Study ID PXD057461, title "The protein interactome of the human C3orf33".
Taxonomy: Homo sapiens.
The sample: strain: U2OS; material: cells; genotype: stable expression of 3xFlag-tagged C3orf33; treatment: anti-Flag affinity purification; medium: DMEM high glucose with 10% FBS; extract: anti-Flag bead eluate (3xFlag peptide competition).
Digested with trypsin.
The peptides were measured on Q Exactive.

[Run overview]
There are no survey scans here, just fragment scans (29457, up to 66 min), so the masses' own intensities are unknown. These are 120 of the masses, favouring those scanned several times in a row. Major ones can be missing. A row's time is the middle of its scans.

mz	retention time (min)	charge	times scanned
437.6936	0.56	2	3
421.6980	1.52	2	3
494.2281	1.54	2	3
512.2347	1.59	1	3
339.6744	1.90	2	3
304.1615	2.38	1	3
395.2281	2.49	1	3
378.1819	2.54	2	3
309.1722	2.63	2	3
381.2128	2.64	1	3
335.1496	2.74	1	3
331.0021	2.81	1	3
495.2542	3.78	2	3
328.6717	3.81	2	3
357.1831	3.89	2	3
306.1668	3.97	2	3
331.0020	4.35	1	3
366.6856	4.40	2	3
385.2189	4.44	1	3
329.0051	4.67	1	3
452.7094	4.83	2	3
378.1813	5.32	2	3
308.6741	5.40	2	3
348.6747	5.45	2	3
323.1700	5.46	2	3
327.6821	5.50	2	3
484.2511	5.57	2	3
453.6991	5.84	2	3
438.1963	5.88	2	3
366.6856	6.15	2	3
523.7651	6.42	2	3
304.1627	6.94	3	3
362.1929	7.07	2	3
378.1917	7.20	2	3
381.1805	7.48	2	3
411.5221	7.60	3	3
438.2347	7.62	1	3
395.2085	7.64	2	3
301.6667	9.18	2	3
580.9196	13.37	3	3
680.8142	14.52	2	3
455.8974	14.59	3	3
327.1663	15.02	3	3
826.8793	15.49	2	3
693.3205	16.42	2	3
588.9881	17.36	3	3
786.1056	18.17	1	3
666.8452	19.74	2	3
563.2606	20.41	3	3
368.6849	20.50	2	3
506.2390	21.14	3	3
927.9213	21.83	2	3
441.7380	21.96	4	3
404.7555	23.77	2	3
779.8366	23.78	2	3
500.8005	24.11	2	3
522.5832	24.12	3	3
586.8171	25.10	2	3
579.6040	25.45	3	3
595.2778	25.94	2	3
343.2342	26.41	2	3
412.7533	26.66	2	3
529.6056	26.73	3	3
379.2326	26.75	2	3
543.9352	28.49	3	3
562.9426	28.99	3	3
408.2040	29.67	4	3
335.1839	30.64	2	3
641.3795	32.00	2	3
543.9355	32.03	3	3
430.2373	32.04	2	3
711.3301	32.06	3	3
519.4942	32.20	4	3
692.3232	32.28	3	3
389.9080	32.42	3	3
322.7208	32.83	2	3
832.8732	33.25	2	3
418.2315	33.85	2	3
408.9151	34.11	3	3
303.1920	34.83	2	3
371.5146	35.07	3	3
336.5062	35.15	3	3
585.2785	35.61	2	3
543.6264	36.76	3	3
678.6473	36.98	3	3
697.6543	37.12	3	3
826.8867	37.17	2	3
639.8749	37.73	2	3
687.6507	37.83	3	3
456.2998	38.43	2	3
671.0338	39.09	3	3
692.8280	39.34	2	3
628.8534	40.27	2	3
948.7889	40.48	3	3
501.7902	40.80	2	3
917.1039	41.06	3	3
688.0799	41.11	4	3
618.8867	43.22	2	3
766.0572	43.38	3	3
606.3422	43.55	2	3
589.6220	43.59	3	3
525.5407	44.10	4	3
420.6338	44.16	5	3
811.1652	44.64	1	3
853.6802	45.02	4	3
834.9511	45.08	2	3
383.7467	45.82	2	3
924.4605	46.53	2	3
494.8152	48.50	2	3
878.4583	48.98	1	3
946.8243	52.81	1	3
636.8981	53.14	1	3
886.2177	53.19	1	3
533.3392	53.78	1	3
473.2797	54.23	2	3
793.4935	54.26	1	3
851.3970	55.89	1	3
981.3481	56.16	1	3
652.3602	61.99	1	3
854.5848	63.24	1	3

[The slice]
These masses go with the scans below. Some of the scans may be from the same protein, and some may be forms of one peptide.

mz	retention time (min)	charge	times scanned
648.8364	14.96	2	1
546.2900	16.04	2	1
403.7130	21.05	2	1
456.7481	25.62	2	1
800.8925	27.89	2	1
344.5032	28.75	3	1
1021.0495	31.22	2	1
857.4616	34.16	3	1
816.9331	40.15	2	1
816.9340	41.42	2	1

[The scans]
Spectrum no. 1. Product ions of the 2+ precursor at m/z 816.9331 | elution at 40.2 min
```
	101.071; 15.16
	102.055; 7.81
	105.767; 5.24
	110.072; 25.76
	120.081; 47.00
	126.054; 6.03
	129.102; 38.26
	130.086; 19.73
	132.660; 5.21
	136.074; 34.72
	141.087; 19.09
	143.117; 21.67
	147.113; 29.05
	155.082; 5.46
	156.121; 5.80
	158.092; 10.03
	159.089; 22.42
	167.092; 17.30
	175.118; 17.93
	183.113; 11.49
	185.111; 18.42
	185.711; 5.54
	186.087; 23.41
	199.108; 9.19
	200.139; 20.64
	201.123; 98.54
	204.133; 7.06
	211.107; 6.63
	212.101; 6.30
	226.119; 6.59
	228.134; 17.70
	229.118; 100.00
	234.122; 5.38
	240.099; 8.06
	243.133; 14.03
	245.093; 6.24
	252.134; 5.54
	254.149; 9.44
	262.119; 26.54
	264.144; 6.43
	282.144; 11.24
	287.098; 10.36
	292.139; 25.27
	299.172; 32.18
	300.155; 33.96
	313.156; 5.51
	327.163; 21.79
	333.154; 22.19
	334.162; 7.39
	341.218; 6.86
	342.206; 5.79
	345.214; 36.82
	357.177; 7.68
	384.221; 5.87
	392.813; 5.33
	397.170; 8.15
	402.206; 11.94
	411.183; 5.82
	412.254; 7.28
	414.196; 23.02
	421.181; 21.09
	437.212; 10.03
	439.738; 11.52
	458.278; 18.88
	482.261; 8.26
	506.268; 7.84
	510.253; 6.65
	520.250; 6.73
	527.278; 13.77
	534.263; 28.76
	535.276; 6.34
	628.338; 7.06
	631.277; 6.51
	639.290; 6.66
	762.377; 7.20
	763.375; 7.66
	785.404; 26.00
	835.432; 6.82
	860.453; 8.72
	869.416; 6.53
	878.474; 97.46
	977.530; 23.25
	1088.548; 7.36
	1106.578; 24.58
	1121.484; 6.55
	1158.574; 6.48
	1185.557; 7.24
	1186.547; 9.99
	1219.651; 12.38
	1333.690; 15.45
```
Candidate peptides:
1. DLANLEVPH[Carbamidomethyl]ELPTK (0.60)
2. DLANLEVPHE[Carbamidomethyl]LPTK (0.10)
3. anything else (0.30)
These differ only in where the modification sits.
Peak labels, taking the likeliest candidate:
- y(1), 147.11
- y(3), 345.21
- y(7), 878.47
- y(7)++, 439.74
- y(8), 977.53
- y(9), 1106.58
- y(10), 1219.65
- y(11), 1333.69
- b(2), 229.12
- b(3), 300.16
- b(4), 414.20
- b(5), 527.28
- y(1)-H2O, 129.10
- y(1)-NH3, 130.09
- y(7)-H2O, 860.45
- b(2)-H2O, 211.11
- b(3)-H2O, 282.14
- b(4)-NH3, 397.17
- b(5)-NH3, 510.25
- b(6)-NH3, 639.29
- b(8)-NH3, 835.43
- a(2), 201.12
- int(AN-CO), 158.09
- int(AN), 186.09
- int(PT), 199.11
- int(NL-CO), 200.14
- int(NL), 228.13
- int(LE), 243.13
- int(PH[Carbamidomethyl]-CO), 264.14
- int(PH[Carbamidomethyl]), 292.14
- int(LAN), 299.17
- int(NLE), 357.18
- int(LANL), 412.25
- int(PH[Carbamidomethyl]E), 421.18
- int(H[Carbamidomethyl]EL), 437.21
- int(EVPH[Carbamidomethyl]), 520.25
- int(PH[Carbamidomethyl]EL), 534.26
- imm. E, 102.06
- imm. H, 110.07

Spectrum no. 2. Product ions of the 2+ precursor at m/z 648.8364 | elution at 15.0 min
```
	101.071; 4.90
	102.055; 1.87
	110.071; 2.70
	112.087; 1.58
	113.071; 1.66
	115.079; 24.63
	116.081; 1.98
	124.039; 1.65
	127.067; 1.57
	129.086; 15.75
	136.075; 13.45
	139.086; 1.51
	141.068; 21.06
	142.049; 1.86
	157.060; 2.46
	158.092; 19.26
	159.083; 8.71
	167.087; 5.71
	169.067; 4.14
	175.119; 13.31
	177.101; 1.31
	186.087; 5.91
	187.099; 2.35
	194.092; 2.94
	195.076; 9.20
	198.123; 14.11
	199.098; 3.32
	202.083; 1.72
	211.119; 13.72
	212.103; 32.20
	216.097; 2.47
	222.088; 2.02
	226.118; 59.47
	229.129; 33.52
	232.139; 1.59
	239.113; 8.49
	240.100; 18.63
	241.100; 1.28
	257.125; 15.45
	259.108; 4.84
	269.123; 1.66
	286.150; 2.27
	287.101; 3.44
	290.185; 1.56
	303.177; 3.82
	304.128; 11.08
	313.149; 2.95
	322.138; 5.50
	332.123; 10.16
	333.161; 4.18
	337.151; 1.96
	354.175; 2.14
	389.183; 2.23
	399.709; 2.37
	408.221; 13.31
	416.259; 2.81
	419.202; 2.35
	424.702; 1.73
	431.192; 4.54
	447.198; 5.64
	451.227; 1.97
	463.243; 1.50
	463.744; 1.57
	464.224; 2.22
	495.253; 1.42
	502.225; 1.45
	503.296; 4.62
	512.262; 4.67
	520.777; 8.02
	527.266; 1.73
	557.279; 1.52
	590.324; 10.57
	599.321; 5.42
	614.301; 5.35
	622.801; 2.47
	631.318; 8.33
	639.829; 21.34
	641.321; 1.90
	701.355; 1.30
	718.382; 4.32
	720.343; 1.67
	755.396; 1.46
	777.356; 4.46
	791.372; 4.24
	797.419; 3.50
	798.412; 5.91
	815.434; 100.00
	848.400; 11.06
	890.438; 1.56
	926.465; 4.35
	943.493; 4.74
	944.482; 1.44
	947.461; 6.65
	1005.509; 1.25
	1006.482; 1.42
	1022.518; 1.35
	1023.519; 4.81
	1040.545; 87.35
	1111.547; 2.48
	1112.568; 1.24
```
Candidate peptides:
1. [Carbamidomethyl]-QAPQPQSSLQR (0.80)
2. anything else (0.20)
Peak labels:
- y(1), 175.12
- y(2), 303.18
- y(3), 416.26
- y(4), 503.30
- y(5), 590.32
- y(6), 718.38
- y(7), 815.43
- y(7)++, 408.22
- y(8), 943.49
- y(9), 1040.55
- y(9)++, 520.78
- b(1), 186.09
- b(2), 257.13
- b(3), 354.18
- y(2)-NH3, 286.15
- y(6)-NH3, 701.36
- y(7)-H2O, 797.42
- y(7)-NH3, 798.41
- y(7)-NH3++, 399.71
- y(8)-NH3, 926.47
- y(8)-H2O++, 463.24
- y(9)-NH3, 1023.52
- y(9)-NH3++, 512.26
- b(2)-H2O, 239.11
- b(2)-NH3, 240.10
- b(3)-NH3, 337.15
- b(4)-H2O, 464.22
- b(7)-NH3, 777.36
- a(1), 158.09
- a(2), 229.13
- p-H2O++, 639.83
- int(PQ-CO), 198.12
- int(QS), 216.10
- int(PQ), 226.12
- int(PQS), 313.15
- int(PQPQ), 451.23
- int(PQSSLQ), 641.32
- imm. Q, 101.07
- imm. R-NH3, 112.09
- y(8)-H2O++ isotope, 463.74

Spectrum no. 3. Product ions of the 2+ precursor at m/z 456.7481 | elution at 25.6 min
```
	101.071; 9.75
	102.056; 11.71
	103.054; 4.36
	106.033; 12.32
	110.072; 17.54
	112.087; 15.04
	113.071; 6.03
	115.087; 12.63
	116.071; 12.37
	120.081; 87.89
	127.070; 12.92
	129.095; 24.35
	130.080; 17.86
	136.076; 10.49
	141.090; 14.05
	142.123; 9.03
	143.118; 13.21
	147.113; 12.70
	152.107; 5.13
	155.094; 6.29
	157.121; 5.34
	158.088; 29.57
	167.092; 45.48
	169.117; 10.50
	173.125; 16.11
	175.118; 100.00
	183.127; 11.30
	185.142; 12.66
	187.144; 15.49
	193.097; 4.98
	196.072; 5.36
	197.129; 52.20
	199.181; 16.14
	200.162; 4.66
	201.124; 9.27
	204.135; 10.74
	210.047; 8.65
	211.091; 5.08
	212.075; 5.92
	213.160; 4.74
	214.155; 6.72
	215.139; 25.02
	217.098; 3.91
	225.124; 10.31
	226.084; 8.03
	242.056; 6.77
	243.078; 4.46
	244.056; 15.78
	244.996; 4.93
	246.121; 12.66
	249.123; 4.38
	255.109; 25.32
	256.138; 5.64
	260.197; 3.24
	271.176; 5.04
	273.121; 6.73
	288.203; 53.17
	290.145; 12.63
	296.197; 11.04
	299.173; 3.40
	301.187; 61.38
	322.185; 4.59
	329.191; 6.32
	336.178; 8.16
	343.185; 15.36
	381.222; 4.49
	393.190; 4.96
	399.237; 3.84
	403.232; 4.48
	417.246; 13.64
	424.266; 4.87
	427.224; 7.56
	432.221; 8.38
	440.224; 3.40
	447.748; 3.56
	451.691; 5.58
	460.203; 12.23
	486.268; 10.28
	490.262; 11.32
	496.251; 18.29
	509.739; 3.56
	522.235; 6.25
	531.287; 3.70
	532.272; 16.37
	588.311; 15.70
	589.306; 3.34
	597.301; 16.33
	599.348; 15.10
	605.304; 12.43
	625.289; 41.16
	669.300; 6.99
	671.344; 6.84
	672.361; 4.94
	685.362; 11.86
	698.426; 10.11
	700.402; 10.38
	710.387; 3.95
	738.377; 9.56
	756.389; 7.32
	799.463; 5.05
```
Candidate peptides:
1. [Gln->pyro-Glu]-QLRDELR (0.99)
Peak labels:
- y(1), 175.12
- y(2), 288.20
- y(3), 417.25
- y(4), 532.27
- b(2), 225.12
- b(3), 381.22
- b(4), 496.25
- b(5), 625.29
- b(6), 738.38
- y(2)-NH3, 271.18
- y(3)-H2O, 399.24
- y(5)-NH3, 671.34
- y(5)-NH3++, 336.18
- a(2), 197.13
- a(5), 597.30
- a(6), 710.39
- p-H2O++, 447.75
- imm. Q, 101.07
- imm. E, 102.06
- imm. R-NH3, 112.09

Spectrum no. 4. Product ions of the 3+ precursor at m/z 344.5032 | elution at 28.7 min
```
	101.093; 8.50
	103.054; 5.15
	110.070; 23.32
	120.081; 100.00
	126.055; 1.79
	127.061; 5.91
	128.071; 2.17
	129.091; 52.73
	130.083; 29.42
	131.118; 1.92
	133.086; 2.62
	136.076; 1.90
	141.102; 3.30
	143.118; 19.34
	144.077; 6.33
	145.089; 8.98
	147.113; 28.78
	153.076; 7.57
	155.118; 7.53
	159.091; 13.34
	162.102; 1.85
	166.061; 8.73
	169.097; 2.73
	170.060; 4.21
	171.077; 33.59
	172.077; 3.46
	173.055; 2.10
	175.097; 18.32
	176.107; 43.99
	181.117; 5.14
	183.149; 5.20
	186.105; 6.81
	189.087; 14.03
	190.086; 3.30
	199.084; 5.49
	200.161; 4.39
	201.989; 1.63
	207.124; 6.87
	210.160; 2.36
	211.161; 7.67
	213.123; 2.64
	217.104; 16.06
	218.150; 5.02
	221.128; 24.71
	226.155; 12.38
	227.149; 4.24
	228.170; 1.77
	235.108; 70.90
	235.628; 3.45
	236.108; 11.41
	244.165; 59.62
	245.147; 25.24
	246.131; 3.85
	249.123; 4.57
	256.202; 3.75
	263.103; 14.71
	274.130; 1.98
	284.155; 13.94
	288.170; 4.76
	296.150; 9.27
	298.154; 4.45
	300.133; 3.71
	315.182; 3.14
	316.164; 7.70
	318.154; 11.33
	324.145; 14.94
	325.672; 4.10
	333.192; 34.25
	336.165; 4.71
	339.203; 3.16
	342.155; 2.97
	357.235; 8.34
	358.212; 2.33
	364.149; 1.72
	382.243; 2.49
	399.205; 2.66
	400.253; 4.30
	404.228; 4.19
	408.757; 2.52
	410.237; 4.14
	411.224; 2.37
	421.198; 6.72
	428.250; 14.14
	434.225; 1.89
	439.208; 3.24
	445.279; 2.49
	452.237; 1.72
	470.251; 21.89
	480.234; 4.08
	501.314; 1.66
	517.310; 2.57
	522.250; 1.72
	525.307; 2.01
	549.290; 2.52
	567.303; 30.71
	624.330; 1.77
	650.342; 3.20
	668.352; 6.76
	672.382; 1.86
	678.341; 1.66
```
Candidate peptides:
1. TDFTPHWK (0.98)
Peak labels:
- y(1), 147.11
- y(2), 333.19
- y(3), 470.25
- y(3)++, 235.63
- y(4), 567.30
- y(4)++, 284.16
- y(5), 668.35
- b(3), 364.15
- y(2)-H2O, 315.18
- y(2)-NH3, 316.16
- y(3)-H2O, 452.24
- y(4)-H2O, 549.29
- y(5)-H2O, 650.34
- y(5)-H2O++, 325.67
- y(6)-H2O++, 399.21
- a(2), 189.09
- int(TPH-H2O), 318.15
- int(TPH), 336.17
- int(PHW), 421.20
- imm. H, 110.07
- imm. F, 120.08
- imm. W, 159.09

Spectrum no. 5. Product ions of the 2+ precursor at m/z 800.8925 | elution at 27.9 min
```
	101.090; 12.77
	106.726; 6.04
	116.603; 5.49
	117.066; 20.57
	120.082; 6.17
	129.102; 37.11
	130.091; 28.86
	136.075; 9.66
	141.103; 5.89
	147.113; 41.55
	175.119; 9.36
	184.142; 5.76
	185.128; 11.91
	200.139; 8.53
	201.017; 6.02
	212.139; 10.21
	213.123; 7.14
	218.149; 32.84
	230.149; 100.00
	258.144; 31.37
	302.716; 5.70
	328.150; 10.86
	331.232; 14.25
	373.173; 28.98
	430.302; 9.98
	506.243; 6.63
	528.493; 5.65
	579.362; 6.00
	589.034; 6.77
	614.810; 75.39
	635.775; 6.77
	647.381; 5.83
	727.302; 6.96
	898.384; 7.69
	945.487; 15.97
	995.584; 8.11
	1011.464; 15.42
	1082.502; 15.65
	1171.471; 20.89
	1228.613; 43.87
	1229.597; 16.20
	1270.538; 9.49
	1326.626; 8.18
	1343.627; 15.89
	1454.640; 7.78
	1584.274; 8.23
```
Candidate peptides:
1. [Carbamidomethyl]-SLDPADERDDVLAK (0.65)
2. anything else (0.35)
Peak labels:
- y(1), 147.11
- y(2), 218.15
- y(3), 331.23
- y(4), 430.30
- y(8), 945.49
- y(11), 1228.61
- y(11)++, 614.81
- y(12), 1343.63
- b(2), 258.14
- b(3), 373.17
- b(10), 1171.47
- b(11), 1270.54
- b(11)++, 635.78
- y(1)-H2O, 129.10
- y(2)-H2O, 200.14
- y(12)-NH3, 1326.63
- a(1), 117.07
- a(2), 230.15
- int(LA), 185.13

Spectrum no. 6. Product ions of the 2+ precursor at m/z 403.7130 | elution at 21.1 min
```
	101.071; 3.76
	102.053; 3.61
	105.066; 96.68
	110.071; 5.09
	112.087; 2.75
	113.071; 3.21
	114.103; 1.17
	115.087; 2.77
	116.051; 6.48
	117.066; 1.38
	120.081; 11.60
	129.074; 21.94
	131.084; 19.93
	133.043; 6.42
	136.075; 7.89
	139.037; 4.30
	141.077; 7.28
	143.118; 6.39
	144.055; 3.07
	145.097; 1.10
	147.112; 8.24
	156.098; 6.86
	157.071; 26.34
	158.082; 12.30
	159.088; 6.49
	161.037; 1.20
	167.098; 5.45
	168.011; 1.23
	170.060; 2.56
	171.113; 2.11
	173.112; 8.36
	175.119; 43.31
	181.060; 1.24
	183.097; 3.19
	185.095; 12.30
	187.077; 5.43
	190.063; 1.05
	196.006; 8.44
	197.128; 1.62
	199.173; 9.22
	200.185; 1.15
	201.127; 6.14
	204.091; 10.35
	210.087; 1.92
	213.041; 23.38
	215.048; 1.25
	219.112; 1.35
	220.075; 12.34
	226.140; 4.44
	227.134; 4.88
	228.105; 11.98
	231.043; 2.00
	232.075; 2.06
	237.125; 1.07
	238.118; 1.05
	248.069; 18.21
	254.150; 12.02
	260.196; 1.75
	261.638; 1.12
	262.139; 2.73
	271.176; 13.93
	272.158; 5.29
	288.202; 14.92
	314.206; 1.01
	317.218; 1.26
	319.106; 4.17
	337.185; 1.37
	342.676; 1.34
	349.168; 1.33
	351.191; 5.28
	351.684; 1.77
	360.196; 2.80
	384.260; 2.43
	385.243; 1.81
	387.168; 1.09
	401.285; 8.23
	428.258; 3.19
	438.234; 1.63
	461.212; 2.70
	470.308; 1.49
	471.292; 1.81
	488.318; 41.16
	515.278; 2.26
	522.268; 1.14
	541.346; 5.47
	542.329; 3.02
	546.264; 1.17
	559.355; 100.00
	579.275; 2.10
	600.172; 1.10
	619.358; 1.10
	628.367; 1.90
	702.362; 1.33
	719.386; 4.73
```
Candidate peptides:
1. SC[Carbamidomethyl]ASLLR (0.99)
Peak labels:
- y(1), 175.12
- y(2), 288.20
- y(3), 401.29
- y(4), 488.32
- y(5), 559.36
- y(6), 719.39
- y(6)++, 360.20
- b(2), 248.07
- b(3), 319.11
- y(2)-NH3, 271.18
- y(3)-NH3, 384.26
- y(4)-H2O, 470.31
- y(4)-NH3, 471.29
- y(5)-H2O, 541.35
- y(5)-NH3, 542.33
- y(6)-NH3, 702.36
- y(6)-H2O++, 351.19
- y(6)-NH3++, 351.68
- a(2), 220.08
- int(ASL-H2O), 254.15
- int(ASL), 272.16
- int(SLL), 314.21
- int(ASLL), 385.24
- imm. R-NH3, 112.09
- imm. C(cam), 133.04

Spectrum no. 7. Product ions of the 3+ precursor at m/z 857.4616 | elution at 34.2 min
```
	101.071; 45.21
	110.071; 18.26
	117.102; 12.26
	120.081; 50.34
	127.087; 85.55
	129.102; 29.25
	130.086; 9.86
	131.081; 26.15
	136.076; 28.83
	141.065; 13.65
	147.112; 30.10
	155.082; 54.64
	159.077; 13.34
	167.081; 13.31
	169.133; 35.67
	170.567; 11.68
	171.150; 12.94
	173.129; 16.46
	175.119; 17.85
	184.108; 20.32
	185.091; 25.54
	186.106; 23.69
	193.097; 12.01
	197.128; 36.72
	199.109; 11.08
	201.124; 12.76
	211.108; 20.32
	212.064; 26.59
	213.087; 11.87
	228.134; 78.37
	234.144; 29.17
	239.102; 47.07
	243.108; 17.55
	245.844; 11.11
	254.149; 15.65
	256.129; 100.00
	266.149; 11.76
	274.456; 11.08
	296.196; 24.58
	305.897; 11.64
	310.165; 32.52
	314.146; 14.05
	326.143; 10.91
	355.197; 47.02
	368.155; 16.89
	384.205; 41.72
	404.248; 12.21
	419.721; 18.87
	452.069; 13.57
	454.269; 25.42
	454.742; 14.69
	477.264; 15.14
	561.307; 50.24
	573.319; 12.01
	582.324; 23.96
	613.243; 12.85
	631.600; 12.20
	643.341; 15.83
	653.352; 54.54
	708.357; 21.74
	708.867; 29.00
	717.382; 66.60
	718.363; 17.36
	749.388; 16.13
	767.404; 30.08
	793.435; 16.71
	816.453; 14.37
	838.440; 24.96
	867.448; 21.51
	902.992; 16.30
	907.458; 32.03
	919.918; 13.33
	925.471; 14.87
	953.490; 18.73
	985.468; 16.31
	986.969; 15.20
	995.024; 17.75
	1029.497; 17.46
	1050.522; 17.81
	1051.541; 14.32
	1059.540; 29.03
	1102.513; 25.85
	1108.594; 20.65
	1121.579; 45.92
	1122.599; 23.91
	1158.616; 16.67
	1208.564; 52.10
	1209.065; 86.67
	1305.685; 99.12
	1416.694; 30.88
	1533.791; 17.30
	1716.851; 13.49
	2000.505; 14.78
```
Candidate peptides:
1. [Carbamidomethyl]-TPVVQNAASIVQPSPAHVGQQGLSK (0.90)
Peak labels:
- y(1), 147.11
- y(2), 234.14
- y(4), 404.25
- y(7), 717.38
- y(8), 816.45
- y(9)++, 477.26
- y(11)++, 561.31
- y(13), 1305.69
- y(13)++, 653.35
- y(20)++, 995.02
- y(22)++, 1108.59
- b(1), 159.08
- b(2), 256.13
- b(3), 355.20
- b(4), 454.27
- b(5), 582.32
- b(7), 767.40
- b(8), 838.44
- b(9), 925.47
- y(1)-H2O, 129.10
- y(1)-NH3, 130.09
- y(6)-NH3, 643.34
- y(14)-NH3++, 708.87
- b(7)-H2O, 749.39
- b(9)-H2O, 907.46
- a(1), 131.08
- a(2), 228.13
- int(PVV), 296.20
- int(QNA), 314.15
- imm. Q, 101.07
- imm. H, 110.07

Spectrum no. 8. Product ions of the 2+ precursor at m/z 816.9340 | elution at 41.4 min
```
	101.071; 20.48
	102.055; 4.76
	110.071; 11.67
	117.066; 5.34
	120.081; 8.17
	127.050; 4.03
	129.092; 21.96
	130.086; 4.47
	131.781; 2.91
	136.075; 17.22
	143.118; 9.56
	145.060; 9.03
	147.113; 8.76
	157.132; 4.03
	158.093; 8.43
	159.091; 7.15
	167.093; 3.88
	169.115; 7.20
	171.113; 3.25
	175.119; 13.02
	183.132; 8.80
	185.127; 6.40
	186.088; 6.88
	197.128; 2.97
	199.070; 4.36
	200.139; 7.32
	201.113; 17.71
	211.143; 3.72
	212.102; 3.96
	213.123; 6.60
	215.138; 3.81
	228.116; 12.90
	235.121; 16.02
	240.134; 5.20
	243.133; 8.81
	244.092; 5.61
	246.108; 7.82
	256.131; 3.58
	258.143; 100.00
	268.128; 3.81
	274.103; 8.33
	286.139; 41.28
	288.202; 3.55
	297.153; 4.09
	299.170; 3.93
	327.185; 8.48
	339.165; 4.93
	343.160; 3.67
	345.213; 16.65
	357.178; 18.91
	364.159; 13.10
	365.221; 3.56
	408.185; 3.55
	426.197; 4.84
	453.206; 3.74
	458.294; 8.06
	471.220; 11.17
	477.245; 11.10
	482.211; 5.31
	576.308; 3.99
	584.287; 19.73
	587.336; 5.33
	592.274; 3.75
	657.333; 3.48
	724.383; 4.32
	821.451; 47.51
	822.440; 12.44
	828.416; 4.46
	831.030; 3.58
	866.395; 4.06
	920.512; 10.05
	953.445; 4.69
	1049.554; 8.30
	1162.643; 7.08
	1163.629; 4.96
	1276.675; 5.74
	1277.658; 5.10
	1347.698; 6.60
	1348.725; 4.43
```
Candidate peptides:
1. [Carbamidomethyl]-DLANLEVPHELPTK (0.50)
2. D[Carbamidomethyl]LANLEVPHELPTK (0.20)
3. anything else (0.30)
These differ only in where the modification sits.
Peak labels, taking the likeliest candidate:
- y(1), 147.11
- y(3), 345.21
- y(4), 458.29
- y(5), 587.34
- y(7), 821.45
- y(8), 920.51
- y(9), 1049.55
- y(10), 1162.64
- y(11), 1276.68
- b(2), 286.14
- b(3), 357.18
- b(4), 471.22
- y(1)-NH3, 130.09
- b(2)-H2O, 268.13
- b(3)-H2O, 339.17
- b(4)-H2O, 453.21
- a(1), 145.06
- a(2), 258.14
- int(LA-CO), 157.13
- int(AN-CO), 158.09
- int(LA), 185.13
- int(AN), 186.09
- int(VP), 197.13
- int(LP), 211.14
- int(LE-CO), 215.14
- int(LE), 243.13
- int(LAN), 299.17
- int(PHE), 364.16
- int(PHEL), 477.25
- imm. E, 102.06
- imm. H, 110.07

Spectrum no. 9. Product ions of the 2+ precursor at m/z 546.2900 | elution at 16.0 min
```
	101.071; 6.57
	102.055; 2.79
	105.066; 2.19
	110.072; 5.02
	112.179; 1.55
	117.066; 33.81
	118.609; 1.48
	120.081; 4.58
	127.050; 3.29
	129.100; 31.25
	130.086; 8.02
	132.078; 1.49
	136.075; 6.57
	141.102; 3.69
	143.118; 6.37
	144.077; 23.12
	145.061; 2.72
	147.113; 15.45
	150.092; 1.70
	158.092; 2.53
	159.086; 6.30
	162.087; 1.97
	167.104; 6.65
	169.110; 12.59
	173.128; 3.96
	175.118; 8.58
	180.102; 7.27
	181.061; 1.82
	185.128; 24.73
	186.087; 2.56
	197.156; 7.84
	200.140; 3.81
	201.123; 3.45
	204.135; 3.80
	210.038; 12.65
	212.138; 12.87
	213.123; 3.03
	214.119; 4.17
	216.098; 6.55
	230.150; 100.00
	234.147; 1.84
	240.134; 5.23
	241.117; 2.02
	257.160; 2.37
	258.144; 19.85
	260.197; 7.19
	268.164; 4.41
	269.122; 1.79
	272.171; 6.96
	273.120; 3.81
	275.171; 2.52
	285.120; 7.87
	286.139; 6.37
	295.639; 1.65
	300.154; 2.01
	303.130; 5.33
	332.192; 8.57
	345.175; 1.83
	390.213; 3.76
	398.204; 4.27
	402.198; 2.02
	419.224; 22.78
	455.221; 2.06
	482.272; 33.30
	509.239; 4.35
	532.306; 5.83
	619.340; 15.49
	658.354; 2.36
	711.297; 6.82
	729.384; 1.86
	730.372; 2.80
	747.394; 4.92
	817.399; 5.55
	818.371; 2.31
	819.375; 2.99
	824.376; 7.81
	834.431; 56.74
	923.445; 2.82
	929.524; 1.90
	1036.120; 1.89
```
Candidate peptides:
1. [Carbamidomethyl]-SISQSISGQK (0.85)
2. anything else (0.15)
Peak labels:
- y(1), 147.11
- y(2), 275.17
- y(3), 332.19
- y(4), 419.22
- y(5), 532.31
- y(6), 619.34
- y(7), 747.39
- y(8), 834.43
- b(1), 145.06
- b(2), 258.14
- b(3), 345.18
- b(8), 817.40
- y(1)-NH3, 130.09
- y(2)-H2O, 257.16
- y(4)-NH3, 402.20
- y(7)-H2O, 729.38
- y(7)-NH3, 730.37
- b(2)-H2O, 240.13
- b(4)-H2O, 455.22
- a(1), 117.07
- a(2), 230.15
- int(GQ-CO), 158.09
- int(IS-CO), 173.13
- int(GQ), 186.09
- int(IS), 201.12
- int(SQ), 216.10
- int(SGQ), 273.12
- int(SQS-H2O), 285.12
- int(SQS), 303.13
- imm. Q, 101.07

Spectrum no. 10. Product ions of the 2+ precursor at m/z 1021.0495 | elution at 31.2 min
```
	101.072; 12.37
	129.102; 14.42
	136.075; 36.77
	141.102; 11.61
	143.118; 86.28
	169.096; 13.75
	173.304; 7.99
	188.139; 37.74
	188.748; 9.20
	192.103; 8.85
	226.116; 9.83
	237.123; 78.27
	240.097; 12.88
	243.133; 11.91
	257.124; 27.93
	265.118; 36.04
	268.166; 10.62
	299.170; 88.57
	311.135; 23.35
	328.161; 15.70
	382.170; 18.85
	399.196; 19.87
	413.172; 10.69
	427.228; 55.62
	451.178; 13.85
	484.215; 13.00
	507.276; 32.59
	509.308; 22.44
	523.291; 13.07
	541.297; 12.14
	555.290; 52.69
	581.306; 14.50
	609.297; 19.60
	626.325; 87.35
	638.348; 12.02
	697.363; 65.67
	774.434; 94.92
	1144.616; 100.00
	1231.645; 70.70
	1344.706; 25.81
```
Candidate peptides:
1. [Carbamidomethyl]-LQQQAALSPTTAPAVSSVSK (0.40)
2. anything else (0.60)
Peak labels:
- y(5), 507.28
- y(8), 774.43
- y(12), 1144.62
- y(13), 1231.65
- b(2), 299.17
- b(3), 427.23
- b(4), 555.29
- b(5), 626.33
- b(6), 697.36
- y(1)-H2O, 129.10
- b(5)-NH3, 609.30
- a(1), 143.12
- int(AP-CO), 141.10
- int(AP), 169.10
- int(QQ), 257.12
- int(PAV), 268.17
- int(QQA), 328.16
- int(QQAA), 399.20
- int(PAVSSV), 541.30
- imm. Q, 101.07

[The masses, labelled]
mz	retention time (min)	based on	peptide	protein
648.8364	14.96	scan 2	[Carbamidomethyl]-QAPQPQSSLQR (uncertain)	GATAD2B, if the peptide is right
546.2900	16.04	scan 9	[Carbamidomethyl]-SISQSISGQK	GATAD2B
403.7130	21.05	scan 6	SC[Carbamidomethyl]ASLLR	GATAD2B
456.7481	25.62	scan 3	[Gln->pyro-Glu]-QLRDELR	GATAD2B
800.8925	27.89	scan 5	[Carbamidomethyl]-SLDPADERDDVLAK (uncertain)	GATAD2B, if the peptide is right
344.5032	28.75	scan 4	TDFTPHWK	GATAD2B
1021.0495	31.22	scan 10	[Carbamidomethyl]-LQQQAALSPTTAPAVSSVSK (only a guess)	GATAD2B, if the peptide is right
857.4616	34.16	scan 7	[Carbamidomethyl]-TPVVQNAASIVQPSPAHVGQQGLSK	GATAD2B
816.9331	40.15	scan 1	DLANLEVPH[Carbamidomethyl]ELPTK (uncertain)	GATAD2B, if the peptide is right
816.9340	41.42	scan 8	[Carbamidomethyl]-DLANLEVPHELPTK (only a guess)	GATAD2B, if the peptide is right

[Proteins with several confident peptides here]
- Scans 3, 4, 6, 7 and 9: 5 peptides of Transcriptional repressor p66-beta (GATAD2B, Q8WXI9). These scans cover residues 168-174, 200-224, 408-414, 425-432 and 584-593 of its 593 residues. Scans 1, 2, 5, 8 and 10 may belong here too.